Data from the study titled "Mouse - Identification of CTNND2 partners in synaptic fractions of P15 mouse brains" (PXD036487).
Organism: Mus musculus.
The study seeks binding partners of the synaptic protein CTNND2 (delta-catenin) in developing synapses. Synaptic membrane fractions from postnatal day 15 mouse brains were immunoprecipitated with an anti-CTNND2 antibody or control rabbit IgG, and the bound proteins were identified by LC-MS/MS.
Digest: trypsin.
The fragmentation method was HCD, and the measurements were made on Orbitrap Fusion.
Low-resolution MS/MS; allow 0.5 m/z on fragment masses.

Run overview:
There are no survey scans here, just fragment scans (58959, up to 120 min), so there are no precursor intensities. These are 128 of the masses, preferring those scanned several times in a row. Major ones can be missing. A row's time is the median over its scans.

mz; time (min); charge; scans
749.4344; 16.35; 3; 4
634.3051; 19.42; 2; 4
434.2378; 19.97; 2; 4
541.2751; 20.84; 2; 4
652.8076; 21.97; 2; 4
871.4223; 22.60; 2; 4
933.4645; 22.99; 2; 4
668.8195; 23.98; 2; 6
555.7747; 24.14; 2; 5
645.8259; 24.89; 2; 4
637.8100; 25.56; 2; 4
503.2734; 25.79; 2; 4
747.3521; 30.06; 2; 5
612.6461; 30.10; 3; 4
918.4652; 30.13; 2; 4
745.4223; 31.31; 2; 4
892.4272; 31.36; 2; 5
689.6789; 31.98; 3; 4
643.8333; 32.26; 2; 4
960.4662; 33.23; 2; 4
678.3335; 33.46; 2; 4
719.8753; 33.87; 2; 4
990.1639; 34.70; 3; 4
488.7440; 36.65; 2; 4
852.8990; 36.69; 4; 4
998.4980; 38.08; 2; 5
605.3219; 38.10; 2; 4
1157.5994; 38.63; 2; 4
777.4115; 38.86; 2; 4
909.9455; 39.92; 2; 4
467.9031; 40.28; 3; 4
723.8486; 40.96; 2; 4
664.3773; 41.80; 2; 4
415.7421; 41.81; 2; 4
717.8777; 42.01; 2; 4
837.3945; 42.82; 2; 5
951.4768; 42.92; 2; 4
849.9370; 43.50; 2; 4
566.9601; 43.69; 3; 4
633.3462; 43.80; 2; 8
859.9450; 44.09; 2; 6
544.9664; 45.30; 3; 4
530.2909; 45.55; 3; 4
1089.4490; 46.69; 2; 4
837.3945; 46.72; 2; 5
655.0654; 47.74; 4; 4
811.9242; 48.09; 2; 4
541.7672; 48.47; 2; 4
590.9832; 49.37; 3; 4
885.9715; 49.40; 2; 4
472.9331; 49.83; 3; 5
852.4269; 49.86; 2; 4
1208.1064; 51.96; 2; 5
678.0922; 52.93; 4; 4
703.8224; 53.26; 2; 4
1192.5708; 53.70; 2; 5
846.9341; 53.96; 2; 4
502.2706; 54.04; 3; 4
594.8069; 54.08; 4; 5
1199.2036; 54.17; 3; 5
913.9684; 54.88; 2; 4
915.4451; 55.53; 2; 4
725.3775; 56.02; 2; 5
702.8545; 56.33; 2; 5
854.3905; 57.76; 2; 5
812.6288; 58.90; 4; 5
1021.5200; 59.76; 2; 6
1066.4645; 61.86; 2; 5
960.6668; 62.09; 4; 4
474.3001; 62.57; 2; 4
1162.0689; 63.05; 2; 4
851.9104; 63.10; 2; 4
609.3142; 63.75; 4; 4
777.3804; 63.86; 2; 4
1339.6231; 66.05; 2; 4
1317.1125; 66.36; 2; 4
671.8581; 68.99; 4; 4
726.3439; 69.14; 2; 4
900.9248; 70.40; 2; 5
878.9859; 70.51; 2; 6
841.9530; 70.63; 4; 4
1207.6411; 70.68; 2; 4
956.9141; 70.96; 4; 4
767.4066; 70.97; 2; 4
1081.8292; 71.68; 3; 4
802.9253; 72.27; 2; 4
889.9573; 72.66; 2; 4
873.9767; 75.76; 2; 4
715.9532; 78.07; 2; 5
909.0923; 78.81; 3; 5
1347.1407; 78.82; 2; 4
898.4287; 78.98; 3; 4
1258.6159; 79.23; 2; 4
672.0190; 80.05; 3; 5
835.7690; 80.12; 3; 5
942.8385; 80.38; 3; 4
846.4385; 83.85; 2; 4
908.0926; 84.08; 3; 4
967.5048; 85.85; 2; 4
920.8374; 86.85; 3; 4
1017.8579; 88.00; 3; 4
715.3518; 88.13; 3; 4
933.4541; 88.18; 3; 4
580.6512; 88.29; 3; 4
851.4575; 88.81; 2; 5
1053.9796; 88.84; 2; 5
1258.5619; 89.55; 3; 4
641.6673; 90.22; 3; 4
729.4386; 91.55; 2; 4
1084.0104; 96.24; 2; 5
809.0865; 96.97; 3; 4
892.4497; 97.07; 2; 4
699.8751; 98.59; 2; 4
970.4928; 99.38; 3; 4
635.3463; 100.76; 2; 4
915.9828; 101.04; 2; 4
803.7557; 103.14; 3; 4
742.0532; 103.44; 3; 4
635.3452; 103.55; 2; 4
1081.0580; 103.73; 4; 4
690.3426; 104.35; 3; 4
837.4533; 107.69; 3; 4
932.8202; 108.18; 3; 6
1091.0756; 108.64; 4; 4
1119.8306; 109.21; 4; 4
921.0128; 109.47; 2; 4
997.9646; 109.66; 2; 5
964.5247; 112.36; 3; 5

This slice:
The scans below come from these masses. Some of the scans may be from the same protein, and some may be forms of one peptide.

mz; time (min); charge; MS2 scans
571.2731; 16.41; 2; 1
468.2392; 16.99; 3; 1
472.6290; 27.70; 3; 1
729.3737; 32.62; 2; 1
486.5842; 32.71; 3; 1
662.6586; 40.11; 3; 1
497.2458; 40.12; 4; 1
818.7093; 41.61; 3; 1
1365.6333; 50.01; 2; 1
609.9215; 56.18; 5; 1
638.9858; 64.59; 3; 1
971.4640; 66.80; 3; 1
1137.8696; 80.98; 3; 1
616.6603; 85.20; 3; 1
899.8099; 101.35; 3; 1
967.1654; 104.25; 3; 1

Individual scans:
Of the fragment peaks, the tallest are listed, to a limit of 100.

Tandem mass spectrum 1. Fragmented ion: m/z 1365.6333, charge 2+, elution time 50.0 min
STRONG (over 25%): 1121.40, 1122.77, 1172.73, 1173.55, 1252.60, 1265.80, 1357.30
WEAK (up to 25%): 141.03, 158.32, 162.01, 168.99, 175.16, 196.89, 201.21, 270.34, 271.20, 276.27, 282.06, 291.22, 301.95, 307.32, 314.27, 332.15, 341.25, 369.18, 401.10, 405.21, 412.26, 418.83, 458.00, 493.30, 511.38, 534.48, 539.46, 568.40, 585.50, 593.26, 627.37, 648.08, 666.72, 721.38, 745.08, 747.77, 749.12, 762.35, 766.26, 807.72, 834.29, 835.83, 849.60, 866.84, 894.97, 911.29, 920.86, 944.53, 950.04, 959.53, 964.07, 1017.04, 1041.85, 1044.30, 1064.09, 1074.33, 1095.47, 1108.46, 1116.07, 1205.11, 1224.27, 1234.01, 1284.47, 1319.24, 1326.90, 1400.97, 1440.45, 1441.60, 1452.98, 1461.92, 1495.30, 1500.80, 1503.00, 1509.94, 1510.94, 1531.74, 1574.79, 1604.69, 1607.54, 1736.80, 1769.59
Likeliest peptide: SLSVPTDSGVTSVDYDEEQKTSETR
Confidence: 90%
Protein: NHS-like protein 2 (Nhsl2, B1AXH1)
Labelled peaks: y(1) (175.16); y(2) (276.27); y(3) (405.21); y(5) (593.26); y(6) (721.38); y(7) (849.60); y(12) (1500.80); y(21) 2+ (1172.73); y(23) 2+ (1265.80); b(2) (201.21); b(6) (585.50); b(3)-H2O (270.34); b(4)-H2O (369.18)

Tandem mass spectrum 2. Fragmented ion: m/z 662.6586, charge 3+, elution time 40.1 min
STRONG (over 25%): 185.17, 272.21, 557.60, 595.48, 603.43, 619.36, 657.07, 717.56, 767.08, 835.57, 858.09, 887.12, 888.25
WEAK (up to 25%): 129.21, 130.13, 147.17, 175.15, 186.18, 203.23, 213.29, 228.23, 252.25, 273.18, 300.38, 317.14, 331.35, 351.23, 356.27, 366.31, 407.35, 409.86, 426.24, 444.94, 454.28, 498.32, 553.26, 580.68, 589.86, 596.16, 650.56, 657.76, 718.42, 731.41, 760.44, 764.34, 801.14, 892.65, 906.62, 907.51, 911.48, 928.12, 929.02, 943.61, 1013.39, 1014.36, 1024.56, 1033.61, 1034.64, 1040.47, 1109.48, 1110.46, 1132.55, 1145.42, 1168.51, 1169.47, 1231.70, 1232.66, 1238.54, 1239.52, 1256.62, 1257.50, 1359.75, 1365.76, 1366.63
Likeliest peptide: MANHVLDNSGEWSLTRR
Confidence: 99%
Protein: Dephospho-CoA kinase domain-containing protein (Dcakd, Q8BHC4)
Labelled peaks: y(1) (175.15); y(2) (331.35); y(6) 2+ (409.86); y(10) 2+ (603.43); y(12) 2+ (717.56); y(13) 2+ (767.08); y(14) 2+ (835.57); y(14) 3+ (557.60); y(15) 2+ (892.65); y(15) 3+ (595.48); y(16) 2+ (928.12); y(16) 3+ (619.36); b(2) (203.23); b(3) (317.14); b(4) (454.28); b(5) (553.26); b(11) (1168.51); b(16) 2+ (906.62); b(2)-H2O (185.17); b(7)-NH3 (764.34); a(4) (426.24); precursor-H2O 3+ (657.07); b(11) 13C (1169.47)

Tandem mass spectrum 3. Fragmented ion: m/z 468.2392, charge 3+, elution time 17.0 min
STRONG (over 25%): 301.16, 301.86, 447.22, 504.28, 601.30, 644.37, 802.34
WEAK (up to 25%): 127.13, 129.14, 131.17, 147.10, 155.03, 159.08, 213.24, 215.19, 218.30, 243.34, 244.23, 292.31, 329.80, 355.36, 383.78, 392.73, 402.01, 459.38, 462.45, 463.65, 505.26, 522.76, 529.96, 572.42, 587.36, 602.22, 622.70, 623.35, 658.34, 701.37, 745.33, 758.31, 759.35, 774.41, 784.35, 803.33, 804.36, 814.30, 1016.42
Likeliest peptide: GTSRLETGPGGTNR
Confidence: 99%
Protein: NHS-like protein 2 (Nhsl2, B1AXH1)
Labelled peaks: y(4) (447.22); y(5) (504.28); y(6) (601.30); y(6) 2+ (301.16); y(7) (658.34); y(7) 2+ (329.80); y(8) (759.35); y(12) 2+ (622.70); b(2) (159.08); b(6) (644.37); b(7) (745.33); b(8) (802.34); b(8)-H2O (784.35); b(8)-H2O 2+ (392.73); a(2) (131.17); a(8) (774.41); precursor-H2O 3+ (462.45); y(5) 13C (505.26); y(6) 13C (602.22); b(8) 13C (803.33)

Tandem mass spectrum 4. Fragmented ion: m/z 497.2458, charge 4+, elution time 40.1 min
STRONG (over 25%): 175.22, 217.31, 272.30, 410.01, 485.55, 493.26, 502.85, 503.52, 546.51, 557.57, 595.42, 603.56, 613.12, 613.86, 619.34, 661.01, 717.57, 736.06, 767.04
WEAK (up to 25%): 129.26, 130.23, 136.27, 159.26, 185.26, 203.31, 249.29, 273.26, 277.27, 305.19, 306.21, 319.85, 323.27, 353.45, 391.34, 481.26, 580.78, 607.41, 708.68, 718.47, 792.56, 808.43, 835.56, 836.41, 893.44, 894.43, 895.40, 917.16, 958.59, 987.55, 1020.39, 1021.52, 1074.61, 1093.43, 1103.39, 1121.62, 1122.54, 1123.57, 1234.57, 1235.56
The same neutral mass as scan 2, in a different charge state and at about the same time. The peaks in common include scan 2's y(6) 2+, y(10) 2+, y(12) 2+, y(13) 2+, y(14) 2+, y(14) 3+, y(15) 3+ and y(16) 3+.
Likeliest peptide: MANHVLDNSGEWSLTRR
Confidence: 99%
Protein: Dephospho-CoA kinase domain-containing protein (Dcakd, Q8BHC4)
Labelled peaks: y(1) (175.22); y(6) 2+ (410.01); y(8) 2+ (502.85); y(9) 2+ (546.51); y(10) 2+ (603.56); y(11) 2+ (661.01); y(12) 2+ (717.57); y(13) 2+ (767.04); y(14) 2+ (835.56); y(14) 3+ (557.57); y(15) 3+ (595.42); y(16) 3+ (619.34); b(2) (203.31); b(5) 2+ (277.27); b(7) 2+ (391.34)

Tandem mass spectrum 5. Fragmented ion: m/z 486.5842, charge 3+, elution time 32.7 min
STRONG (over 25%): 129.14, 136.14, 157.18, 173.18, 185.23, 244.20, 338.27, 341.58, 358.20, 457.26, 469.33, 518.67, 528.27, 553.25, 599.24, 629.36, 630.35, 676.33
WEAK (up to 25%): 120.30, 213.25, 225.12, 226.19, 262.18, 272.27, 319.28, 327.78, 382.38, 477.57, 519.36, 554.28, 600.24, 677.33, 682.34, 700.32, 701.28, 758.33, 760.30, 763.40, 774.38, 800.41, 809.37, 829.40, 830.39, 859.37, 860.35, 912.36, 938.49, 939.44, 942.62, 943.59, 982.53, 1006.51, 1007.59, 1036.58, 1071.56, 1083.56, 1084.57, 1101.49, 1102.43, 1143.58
Likeliest peptide: HSLFNTETAVNPK
Confidence: 99%
Protein: NHS-like protein 2 (Nhsl2, B1AXH1)
Labelled peaks: y(2) (244.20); y(3) (358.20); y(4) (457.26); y(5) (528.27); y(6) (629.36); y(7) (758.33); y(8) (859.37); b(2) (225.12); b(3) (338.27); b(5) (599.24); b(6) (700.32); b(7) (829.40); y(1)-H2O (129.14); b(6)-H2O (682.34); b(6)-H2O 2+ (341.58); b(8)-H2O (912.36); b(10)-NH3 (1083.56); b(5) 13C (600.24); y(6) 13C (630.35); b(6) 13C (701.28); b(7) 13C (830.39); y(8) 13C (860.35); b(10)-NH3 13C (1084.57)

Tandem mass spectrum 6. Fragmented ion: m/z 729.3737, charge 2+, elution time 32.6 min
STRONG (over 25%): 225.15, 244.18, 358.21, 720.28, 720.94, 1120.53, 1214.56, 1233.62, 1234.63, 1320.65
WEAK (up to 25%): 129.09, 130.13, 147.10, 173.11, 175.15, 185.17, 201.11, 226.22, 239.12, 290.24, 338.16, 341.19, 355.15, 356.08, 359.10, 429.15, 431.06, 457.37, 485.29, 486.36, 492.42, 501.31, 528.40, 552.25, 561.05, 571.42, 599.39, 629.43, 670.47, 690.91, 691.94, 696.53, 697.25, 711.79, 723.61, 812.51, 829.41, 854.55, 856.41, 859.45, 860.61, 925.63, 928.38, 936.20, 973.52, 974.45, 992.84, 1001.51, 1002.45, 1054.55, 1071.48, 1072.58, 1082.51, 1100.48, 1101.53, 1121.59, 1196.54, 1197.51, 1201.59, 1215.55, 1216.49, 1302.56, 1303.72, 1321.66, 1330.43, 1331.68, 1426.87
Same neutral mass as scan 5, in a different charge state and at about the same time. The peaks in common include that scan's b(3), b(5), b(7), y(2), y(3), y(5), y(6) and y(8).
Likeliest peptide: HSLFNTETAVNPK
Confidence: 99%
Protein: NHS-like protein 2 (Nhsl2, B1AXH1)
Labelled peaks: y(1) (147.10); y(2) (244.18); y(3) (358.21); y(5) (528.40); y(6) (629.43); y(8) (859.45); y(9) (973.52); y(10) (1120.53); y(10) 2+ (561.05); y(11) (1233.62); y(12) (1320.65); b(2) (225.15); b(3) (338.16); b(4) (485.29); b(5) (599.39); b(7) (829.41); b(9) (1001.51); b(9) 2+ (501.31); b(10) (1100.48); b(11) (1214.56); y(1)-H2O (129.09); y(3)-NH3 (341.19); y(12)-H2O (1302.56); b(10)-H2O (1082.51); b(11)-H2O (1196.54); b(11)-NH3 (1197.51); a(5) (571.42); precursor-H2O 2+ (720.28); y(3) 13C (359.10); b(4) 13C (486.36); y(8) 13C (860.61); y(9) 13C (974.45); b(9) 13C (1002.45); b(10) 13C (1101.53); y(10) 13C (1121.59); b(11) 13C (1215.55); y(11) 13C (1234.63); y(12) 13C (1321.66)

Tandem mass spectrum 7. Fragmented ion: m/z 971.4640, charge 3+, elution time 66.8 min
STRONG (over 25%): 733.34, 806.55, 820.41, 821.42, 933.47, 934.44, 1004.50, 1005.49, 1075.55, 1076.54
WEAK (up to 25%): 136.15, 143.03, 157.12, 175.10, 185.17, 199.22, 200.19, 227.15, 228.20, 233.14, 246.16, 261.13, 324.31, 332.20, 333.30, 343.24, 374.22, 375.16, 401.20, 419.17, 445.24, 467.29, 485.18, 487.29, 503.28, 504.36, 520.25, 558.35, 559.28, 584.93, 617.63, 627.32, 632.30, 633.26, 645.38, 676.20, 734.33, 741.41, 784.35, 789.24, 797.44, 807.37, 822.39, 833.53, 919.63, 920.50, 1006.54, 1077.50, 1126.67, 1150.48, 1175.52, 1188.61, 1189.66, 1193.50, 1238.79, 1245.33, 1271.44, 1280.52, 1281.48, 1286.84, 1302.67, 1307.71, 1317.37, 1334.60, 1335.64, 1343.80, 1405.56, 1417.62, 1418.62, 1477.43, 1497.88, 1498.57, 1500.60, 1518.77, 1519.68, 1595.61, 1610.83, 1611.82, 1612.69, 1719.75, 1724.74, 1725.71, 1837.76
Likeliest peptide: ILPYASTSSEGSNSTDNIAALSTEQEAR
Confidence: 99%
Protein: NHS-like protein 2 (Nhsl2, B1AXH1)
Labelled peaks: y(1) (175.10); y(2) (246.16); y(3) (375.16); y(4) (503.28); y(5) (632.30); y(6) (733.34); y(7) (820.41); y(8) (933.47); y(8) 2+ (467.29); y(9) (1004.50); y(10) (1075.55); y(11) (1188.61); y(12) (1302.67); y(13) (1417.62); y(14) (1518.77); y(16) (1719.75); y(26) 2+ (1343.80); b(2) (227.15); b(3) (324.31); b(4) (487.29); b(5) (558.35); b(6) (645.38); b(8) (833.53); b(12) (1193.50); b(13) (1307.71); b(16) (1610.83); b(17) (1724.74); b(18) (1837.76); b(18) 2+ (919.63); y(1)-H2O (157.12); y(4)-H2O (485.18); b(6)-H2O (627.32); b(12)-H2O (1175.52); a(2) (199.22); imm Y (136.15); y(4) 13C (504.36); b(5) 13C (559.28); y(5) 13C (633.26); y(6) 13C (734.33); y(7) 13C (821.42); y(8) 13C (934.44); y(9) 13C (1005.49); y(10) 13C (1076.54); y(11) 13C (1189.66); y(13) 13C (1418.62); y(14) 13C (1519.68); b(17) 13C (1725.71)

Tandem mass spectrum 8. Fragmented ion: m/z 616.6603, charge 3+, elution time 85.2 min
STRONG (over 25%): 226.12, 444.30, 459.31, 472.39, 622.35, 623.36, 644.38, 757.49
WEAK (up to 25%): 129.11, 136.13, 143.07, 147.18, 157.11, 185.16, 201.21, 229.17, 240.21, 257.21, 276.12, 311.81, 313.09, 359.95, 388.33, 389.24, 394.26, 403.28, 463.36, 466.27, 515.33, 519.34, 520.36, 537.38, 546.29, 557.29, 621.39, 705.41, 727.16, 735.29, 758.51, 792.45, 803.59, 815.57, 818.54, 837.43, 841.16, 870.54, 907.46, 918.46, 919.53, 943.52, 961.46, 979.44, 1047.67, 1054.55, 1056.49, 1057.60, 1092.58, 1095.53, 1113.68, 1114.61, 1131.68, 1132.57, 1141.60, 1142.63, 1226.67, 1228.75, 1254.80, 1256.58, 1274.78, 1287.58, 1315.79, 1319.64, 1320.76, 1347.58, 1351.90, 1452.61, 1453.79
Likeliest peptide: GLPQPTISFDGIYANVR
Confidence: 99%
Protein: Ataxin-2 (Atxn2, O70305)
Labelled peaks: y(3) (388.33); y(4) (459.31); y(5) (622.35); y(5) 2+ (311.81); y(6) (735.29); y(7) (792.45); y(8) (907.46); y(9) (1054.55); y(10) (1141.60); y(11) (1254.80); y(13) 2+ (727.16); b(10) (1056.49); b(11) (1113.68); b(11) 2+ (557.29); b(12) (1226.67); b(16) 2+ (837.43); y(1)-H2O (157.11); y(2)-NH3 (257.21); b(11)-H2O (1095.53); a(2) (143.07); a(3) (240.21); imm Y (136.13); y(5) 13C (623.36); b(11) 13C (1114.61); y(10) 13C (1142.63)

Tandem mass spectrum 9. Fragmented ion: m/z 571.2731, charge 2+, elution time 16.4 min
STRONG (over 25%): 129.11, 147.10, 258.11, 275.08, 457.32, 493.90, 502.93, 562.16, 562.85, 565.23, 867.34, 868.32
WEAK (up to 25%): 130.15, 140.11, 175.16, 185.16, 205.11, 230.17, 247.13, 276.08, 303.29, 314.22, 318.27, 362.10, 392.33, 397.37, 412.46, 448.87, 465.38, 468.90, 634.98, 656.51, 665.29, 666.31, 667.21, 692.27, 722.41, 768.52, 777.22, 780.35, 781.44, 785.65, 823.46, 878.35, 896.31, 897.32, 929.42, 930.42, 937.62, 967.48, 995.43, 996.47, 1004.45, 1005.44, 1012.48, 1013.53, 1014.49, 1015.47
Likeliest peptide: HHSDTNFGVK
Confidence: 99%
Protein: NHS-like protein 2 (Nhsl2, B1AXH1)
Labelled peaks: y(1) (147.10); y(3) (303.29); y(6) (665.29); y(7) (780.35); y(8) (867.34); y(9) (1004.45); y(9) 2+ (502.93); b(2) (275.08); b(3) (362.10); b(6) (692.27); b(8) (896.31); b(8) 2+ (448.87); b(9) (995.43); y(1)-H2O (129.11); y(9)-H2O 2+ (493.90); b(2)-NH3 (258.11); b(8)-H2O (878.35); a(2) (247.13); a(9) (967.48); precursor-H2O 2+ (562.16); y(7) 13C (781.44); y(8) 13C (868.32); b(8) 13C (897.32); b(9) 13C (996.47); y(9) 13C (1005.44)

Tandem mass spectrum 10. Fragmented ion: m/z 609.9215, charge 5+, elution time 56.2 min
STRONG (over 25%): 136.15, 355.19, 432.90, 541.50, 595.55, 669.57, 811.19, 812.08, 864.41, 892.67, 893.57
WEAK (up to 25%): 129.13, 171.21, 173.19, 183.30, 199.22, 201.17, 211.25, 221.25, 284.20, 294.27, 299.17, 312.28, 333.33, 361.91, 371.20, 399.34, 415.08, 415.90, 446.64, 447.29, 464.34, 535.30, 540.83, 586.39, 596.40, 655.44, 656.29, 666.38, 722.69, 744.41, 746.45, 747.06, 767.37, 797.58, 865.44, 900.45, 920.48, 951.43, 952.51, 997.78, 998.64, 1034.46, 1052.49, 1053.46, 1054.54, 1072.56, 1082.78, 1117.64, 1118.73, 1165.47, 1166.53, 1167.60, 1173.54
Likeliest peptide: RPPSLVHRPPSLPGEYPLTSPTMAMASR
Confidence: 90%
Protein: NHS-like protein 2 (Nhsl2, B1AXH1)
Labelled peaks: y(4) (464.34); y(5) (535.30); y(6) (666.38); y(7) (767.37); y(8) (864.41); y(8) 2+ (432.90); y(9) (951.43); y(10) (1052.49); b(12) 2+ (669.57); b(14) 2+ (746.45); b(15) 2+ (811.19); b(16) 2+ (892.67); b(16) 3+ (595.55); b(18) 2+ (997.78); y(4)-NH3 (447.29); y(10)-H2O (1034.46); y(15)-H2O 2+ (797.58); b(20)-H2O 2+ (1082.78); a(1) (129.13); y(3) or b(3)-H2O (333.33); imm Y (136.15); y(8) 13C (865.44); y(9) 13C (952.51); y(10) 13C (1053.46)

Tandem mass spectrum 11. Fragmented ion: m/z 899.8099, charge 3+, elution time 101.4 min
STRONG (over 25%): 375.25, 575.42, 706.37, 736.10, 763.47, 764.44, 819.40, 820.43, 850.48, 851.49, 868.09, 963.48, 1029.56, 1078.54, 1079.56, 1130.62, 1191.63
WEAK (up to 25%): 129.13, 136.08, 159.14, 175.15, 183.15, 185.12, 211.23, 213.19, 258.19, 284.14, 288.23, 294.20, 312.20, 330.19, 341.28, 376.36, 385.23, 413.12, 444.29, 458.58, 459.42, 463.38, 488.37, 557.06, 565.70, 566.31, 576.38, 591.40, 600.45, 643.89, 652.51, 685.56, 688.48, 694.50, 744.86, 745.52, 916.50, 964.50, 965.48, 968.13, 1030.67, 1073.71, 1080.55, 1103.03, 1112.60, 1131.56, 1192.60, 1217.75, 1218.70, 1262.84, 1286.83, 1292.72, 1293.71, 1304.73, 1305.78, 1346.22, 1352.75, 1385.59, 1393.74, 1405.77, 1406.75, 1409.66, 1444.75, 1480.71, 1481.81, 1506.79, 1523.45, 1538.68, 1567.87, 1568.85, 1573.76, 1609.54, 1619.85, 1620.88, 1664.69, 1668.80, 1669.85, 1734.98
Likeliest peptide: SRLSFDLPLTSSTTLDLSGMSISIR
Confidence: 99%
Protein: NHS-like protein 2 (Nhsl2, B1AXH1)
Labelled peaks: y(1) (175.15); y(2) (288.23); y(3) (375.25); y(4) (488.37); y(5) (575.42); y(7) (763.47); y(8) (850.48); y(9) (963.48); y(10) (1078.54); y(11) (1191.63); y(12) (1292.72); y(13) (1393.74); y(14) (1480.71); y(15) (1567.87); y(16) (1668.80); b(4) (444.29); b(5) (591.40); b(7) (819.40); b(8) (916.50); b(9) (1029.56); b(10) (1130.62); b(10) 2+ (565.70); b(11) (1217.75); b(12) (1304.73); b(13) (1405.77); b(14) (1506.79); b(15) (1619.85); b(16) (1734.98); b(16) 2+ (868.09); b(18) 2+ (968.13); b(10)-H2O (1112.60); b(12)-H2O (1286.83); b(12)-H2O 2+ (643.89); b(13)-H2O 2+ (694.50); b(14)-H2O 2+ (744.86); y(6) or b(6) (706.37); y(3) 13C (376.36); y(5) 13C (576.38); y(7) 13C (764.44); b(7) 13C (820.43); y(8) 13C (851.49); y(9) 13C (964.50); b(9) 13C (1030.67); y(10) 13C (1079.56); b(10) 13C (1131.56); y(11) 13C (1192.60); b(11) 13C (1218.70); y(12) 13C (1293.71); b(13) 13C (1406.75); y(15) 13C (1568.85); b(15) 13C (1620.88); y(16) 13C (1669.85)

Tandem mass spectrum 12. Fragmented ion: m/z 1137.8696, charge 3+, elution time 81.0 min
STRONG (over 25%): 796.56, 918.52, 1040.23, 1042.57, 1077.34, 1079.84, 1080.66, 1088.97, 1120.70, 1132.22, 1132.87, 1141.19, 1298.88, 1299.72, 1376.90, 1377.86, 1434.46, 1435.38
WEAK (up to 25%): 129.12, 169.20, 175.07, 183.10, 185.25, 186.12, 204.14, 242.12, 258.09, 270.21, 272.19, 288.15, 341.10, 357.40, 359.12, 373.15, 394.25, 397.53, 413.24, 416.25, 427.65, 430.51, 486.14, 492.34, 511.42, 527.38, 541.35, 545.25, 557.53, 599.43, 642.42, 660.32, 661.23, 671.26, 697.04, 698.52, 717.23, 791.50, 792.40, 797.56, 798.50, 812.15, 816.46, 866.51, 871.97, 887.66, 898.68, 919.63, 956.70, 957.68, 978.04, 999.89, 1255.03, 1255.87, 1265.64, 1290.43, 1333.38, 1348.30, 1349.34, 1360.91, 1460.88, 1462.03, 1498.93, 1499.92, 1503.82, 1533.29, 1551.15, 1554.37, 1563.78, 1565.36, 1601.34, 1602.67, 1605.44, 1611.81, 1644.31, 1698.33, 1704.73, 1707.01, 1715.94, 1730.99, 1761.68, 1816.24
Likeliest peptide: SSIQEDGVSEVSDKDEDSLASTRELIEMWR
Confidence: 99%
Protein: tRNA methyltransferase 10 homolog C (Trmt10c, Q3UFY8)
Labelled peaks: y(3) (492.34); y(10) 2+ (661.23); y(13) 2+ (796.56); y(15) 2+ (918.52); y(17) 2+ (1040.23); y(19) 2+ (1141.19); y(21) 2+ (1255.03); y(22) 2+ (1298.88); y(23) 2+ (1348.30); y(24) 2+ (1376.90); y(25) 2+ (1434.46); y(25) 3+ (956.70); y(26) 2+ (1498.93); b(3) (288.15); b(4) (416.25); b(5) (545.25); b(6) (660.32); b(8) (816.46); b(13) (1333.38); b(27) 2+ (1460.88); b(7) or y(5)-NH3 (717.23); y(28) 3+ or b(29) 3+ (1079.84)

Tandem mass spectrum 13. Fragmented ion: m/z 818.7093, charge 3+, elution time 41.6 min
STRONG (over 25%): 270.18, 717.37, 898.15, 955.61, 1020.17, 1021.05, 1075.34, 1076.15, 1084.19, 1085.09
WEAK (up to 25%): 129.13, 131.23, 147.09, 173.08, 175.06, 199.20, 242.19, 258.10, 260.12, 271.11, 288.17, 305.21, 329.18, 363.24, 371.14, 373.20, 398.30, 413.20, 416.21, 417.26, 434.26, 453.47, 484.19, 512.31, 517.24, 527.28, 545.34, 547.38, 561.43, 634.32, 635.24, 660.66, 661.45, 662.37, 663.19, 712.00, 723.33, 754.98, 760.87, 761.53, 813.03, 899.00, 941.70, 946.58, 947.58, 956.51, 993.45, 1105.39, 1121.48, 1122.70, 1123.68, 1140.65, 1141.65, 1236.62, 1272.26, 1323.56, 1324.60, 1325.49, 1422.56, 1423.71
Relative to scan 12, this peptide measures about 957.48 Da lighter. Recurring here: that scan's b(3) and b(5). Moved by the same mass, divided by the ion's charge: that scan's y(17) 2+ to 561.43 (y(10) 2+ here), y(19) 2+ to 662.37 (y(12) 2+ here), y(24) 2+ to 898.15 (y(17) 2+ here), y(25) 2+ to 955.61 (y(18) 2+ here), y(26) 2+ to 1020.17 (y(19) 2+ here).
Likeliest peptide: SSIQEDGVSEVSDKDEDSLASTR
Confidence: 99%
Protein: tRNA methyltransferase 10 homolog C (Trmt10c, Q3UFY8)
Labelled peaks: y(3) (363.24); y(4) (434.26); y(5) (547.38); y(6) (634.32); y(9) (993.45); y(10) (1121.48); y(10) 2+ (561.43); y(11) (1236.62); y(12) (1323.56); y(12) 2+ (662.37); y(13) (1422.56); y(13) 2+ (712.00); y(17) 2+ (898.15); y(18) 2+ (955.61); y(19) 2+ (1020.17); y(20) 2+ (1084.19); y(20) 3+ (723.33); y(21) 3+ (760.87); b(3) (288.17); b(5) (545.34); b(7) (717.37); y(2)-H2O (258.10); b(3)-H2O (270.18); b(4)-H2O (398.30); b(5)-H2O (527.28); a(2) (147.09); a(3) (260.12); y(1) or b(2) (175.06); b(22) 2+ or y(21) 2+ (1140.65); precursor-H2O 3+ (813.03); y(6) 13C (635.24); y(12) 13C (1324.60); y(13) 13C (1423.71)

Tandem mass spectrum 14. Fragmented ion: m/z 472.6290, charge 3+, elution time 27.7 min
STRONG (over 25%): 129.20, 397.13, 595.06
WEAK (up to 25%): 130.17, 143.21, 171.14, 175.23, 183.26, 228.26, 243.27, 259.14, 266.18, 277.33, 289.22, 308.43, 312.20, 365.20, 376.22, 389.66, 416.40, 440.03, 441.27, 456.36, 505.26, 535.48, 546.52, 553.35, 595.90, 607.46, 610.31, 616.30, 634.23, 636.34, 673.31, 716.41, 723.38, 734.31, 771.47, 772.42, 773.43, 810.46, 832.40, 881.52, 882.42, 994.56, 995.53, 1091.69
Likeliest peptide: VKPPIAEKPPLAR
Confidence: 99%
Protein: NHS-like protein 2 (Nhsl2, B1AXH1)
Labelled peaks: y(1) (175.23); y(4) (456.36); y(5) (553.35); y(5) 2+ (277.33); y(7) (810.46); y(8) (881.52); y(8) 2+ (441.27); y(10) (1091.69); y(10) 2+ (546.52); y(11) 2+ (595.06); b(5) (535.48); y(11) 3+ or y(7)-H2O 2+ (397.13); y(8) 13C (882.42)

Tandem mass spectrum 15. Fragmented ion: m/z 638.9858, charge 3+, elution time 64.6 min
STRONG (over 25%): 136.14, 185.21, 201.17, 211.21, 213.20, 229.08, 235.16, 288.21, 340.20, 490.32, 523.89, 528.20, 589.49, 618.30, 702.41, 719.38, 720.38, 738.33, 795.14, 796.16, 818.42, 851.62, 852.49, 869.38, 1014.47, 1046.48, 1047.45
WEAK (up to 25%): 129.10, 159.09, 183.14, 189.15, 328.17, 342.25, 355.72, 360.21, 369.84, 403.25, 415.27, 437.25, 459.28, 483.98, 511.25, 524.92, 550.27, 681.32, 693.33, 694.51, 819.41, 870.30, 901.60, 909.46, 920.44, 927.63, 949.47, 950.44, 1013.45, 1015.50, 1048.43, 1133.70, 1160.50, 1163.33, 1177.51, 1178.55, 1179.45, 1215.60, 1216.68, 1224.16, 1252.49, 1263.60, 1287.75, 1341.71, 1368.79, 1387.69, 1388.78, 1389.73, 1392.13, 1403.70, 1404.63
Likeliest peptide: TSPNQPIMPMVTQSDLR
Confidence: 99%
Protein: NHS-like protein 2 (Nhsl2, B1AXH1)
Labelled peaks: y(2) (288.21); y(3) (403.25); y(4) (490.32); y(5) (618.30); y(6) (719.38); y(6) 2+ (360.21); y(7) (818.42); y(8) (949.47); y(9) (1046.48); y(9) 2+ (523.89); y(10) (1177.51); y(10) 2+ (589.49); y(12) (1387.69); b(2) (189.15); b(5) (528.20); b(7) (738.33); b(7) 2+ (369.84); b(8) (869.38); b(9) 2+ (483.98); y(10)-NH3 (1160.50); b(5)-NH3 (511.25); y(6) 13C (720.38); y(7) 13C (819.41); b(8) 13C (870.30); y(8) 13C (950.44); y(9) 13C (1047.45); y(12) 13C (1388.78)

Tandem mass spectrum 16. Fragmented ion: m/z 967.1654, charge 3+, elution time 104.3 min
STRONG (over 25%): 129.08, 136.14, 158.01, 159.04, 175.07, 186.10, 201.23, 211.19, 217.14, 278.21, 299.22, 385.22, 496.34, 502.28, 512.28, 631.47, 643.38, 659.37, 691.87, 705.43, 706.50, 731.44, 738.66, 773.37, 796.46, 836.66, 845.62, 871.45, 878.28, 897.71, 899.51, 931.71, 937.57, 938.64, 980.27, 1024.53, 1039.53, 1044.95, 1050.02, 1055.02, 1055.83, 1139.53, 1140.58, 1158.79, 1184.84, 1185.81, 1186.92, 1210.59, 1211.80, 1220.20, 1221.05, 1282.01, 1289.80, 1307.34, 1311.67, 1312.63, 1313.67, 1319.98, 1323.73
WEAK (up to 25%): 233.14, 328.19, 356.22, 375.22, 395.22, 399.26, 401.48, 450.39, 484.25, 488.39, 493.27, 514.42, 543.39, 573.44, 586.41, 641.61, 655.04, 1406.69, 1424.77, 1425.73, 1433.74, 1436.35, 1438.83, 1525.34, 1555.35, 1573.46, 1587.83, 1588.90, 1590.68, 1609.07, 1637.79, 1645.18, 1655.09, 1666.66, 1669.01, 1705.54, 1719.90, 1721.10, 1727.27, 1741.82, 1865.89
Likeliest peptide: SPVDLFPKDSIIYLTADSPNVMTTFK
Confidence: 99%
Protein: tRNA methyltransferase 10 homolog C (Trmt10c, Q3UFY8)
Labelled peaks: y(3) (395.22); y(4) (496.34); y(8) (937.57); y(9) (1024.53); y(10) (1139.53); y(11) (1210.59); y(12) (1311.67); y(13) (1424.77); y(14) (1587.83); b(4) (399.26); b(5) (512.28); b(6) (659.37); b(12) (1312.63); b(13) 2+ (738.66); b(15) 2+ (845.62); y(1)-H2O (129.08); b(15)-H2O 2+ (836.66); a(5) (484.25); y(25) 2+ or y(13)-H2O (1406.69); imm Y (136.14); y(10) 13C (1140.58); b(12) 13C (1313.67); y(13) 13C (1425.73)

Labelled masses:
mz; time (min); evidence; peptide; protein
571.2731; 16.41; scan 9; HHSDTNFGVK; Nhsl2
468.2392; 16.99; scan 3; GTSRLETGPGGTNR; Nhsl2
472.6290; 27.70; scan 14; VKPPIAEKPPLAR; Nhsl2
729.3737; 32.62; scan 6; HSLFNTETAVNPK; Nhsl2
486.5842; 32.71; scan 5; HSLFNTETAVNPK; Nhsl2
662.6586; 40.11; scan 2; MANHVLDNSGEWSLTRR; Dcakd
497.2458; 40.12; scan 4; MANHVLDNSGEWSLTRR; Dcakd
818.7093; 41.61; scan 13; SSIQEDGVSEVSDKDEDSLASTR; Trmt10c
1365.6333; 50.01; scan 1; SLSVPTDSGVTSVDYDEEQKTSETR; Nhsl2
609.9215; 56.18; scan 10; RPPSLVHRPPSLPGEYPLTSPTMAMASR; Nhsl2
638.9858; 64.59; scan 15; TSPNQPIMPMVTQSDLR; Nhsl2
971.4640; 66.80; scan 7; ILPYASTSSEGSNSTDNIAALSTEQEAR; Nhsl2
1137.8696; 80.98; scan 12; SSIQEDGVSEVSDKDEDSLASTRELIEMWR; Trmt10c
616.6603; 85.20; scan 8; GLPQPTISFDGIYANVR; Atxn2
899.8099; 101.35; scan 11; SRLSFDLPLTSSTTLDLSGMSISIR; Nhsl2
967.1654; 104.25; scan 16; SPVDLFPKDSIIYLTADSPNVMTTFK; Trmt10c

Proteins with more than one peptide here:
- Scans 1, 3, 5, 6, 7, 9, 10, 11, 14 and 15: 9 peptides of NHS-like protein 2 (Nhsl2, B1AXH1). These scans cover residues 264-276, 479-492, 497-549, 766-790, 798-807, 812-828 and 866-906 of its 1219 residues.
- Scans 12, 13 and 16: 3 peptides of tRNA methyltransferase 10 homolog C (Trmt10c, Q3UFY8). These scans cover residues 68-97 and 272-297 of its 414 residues.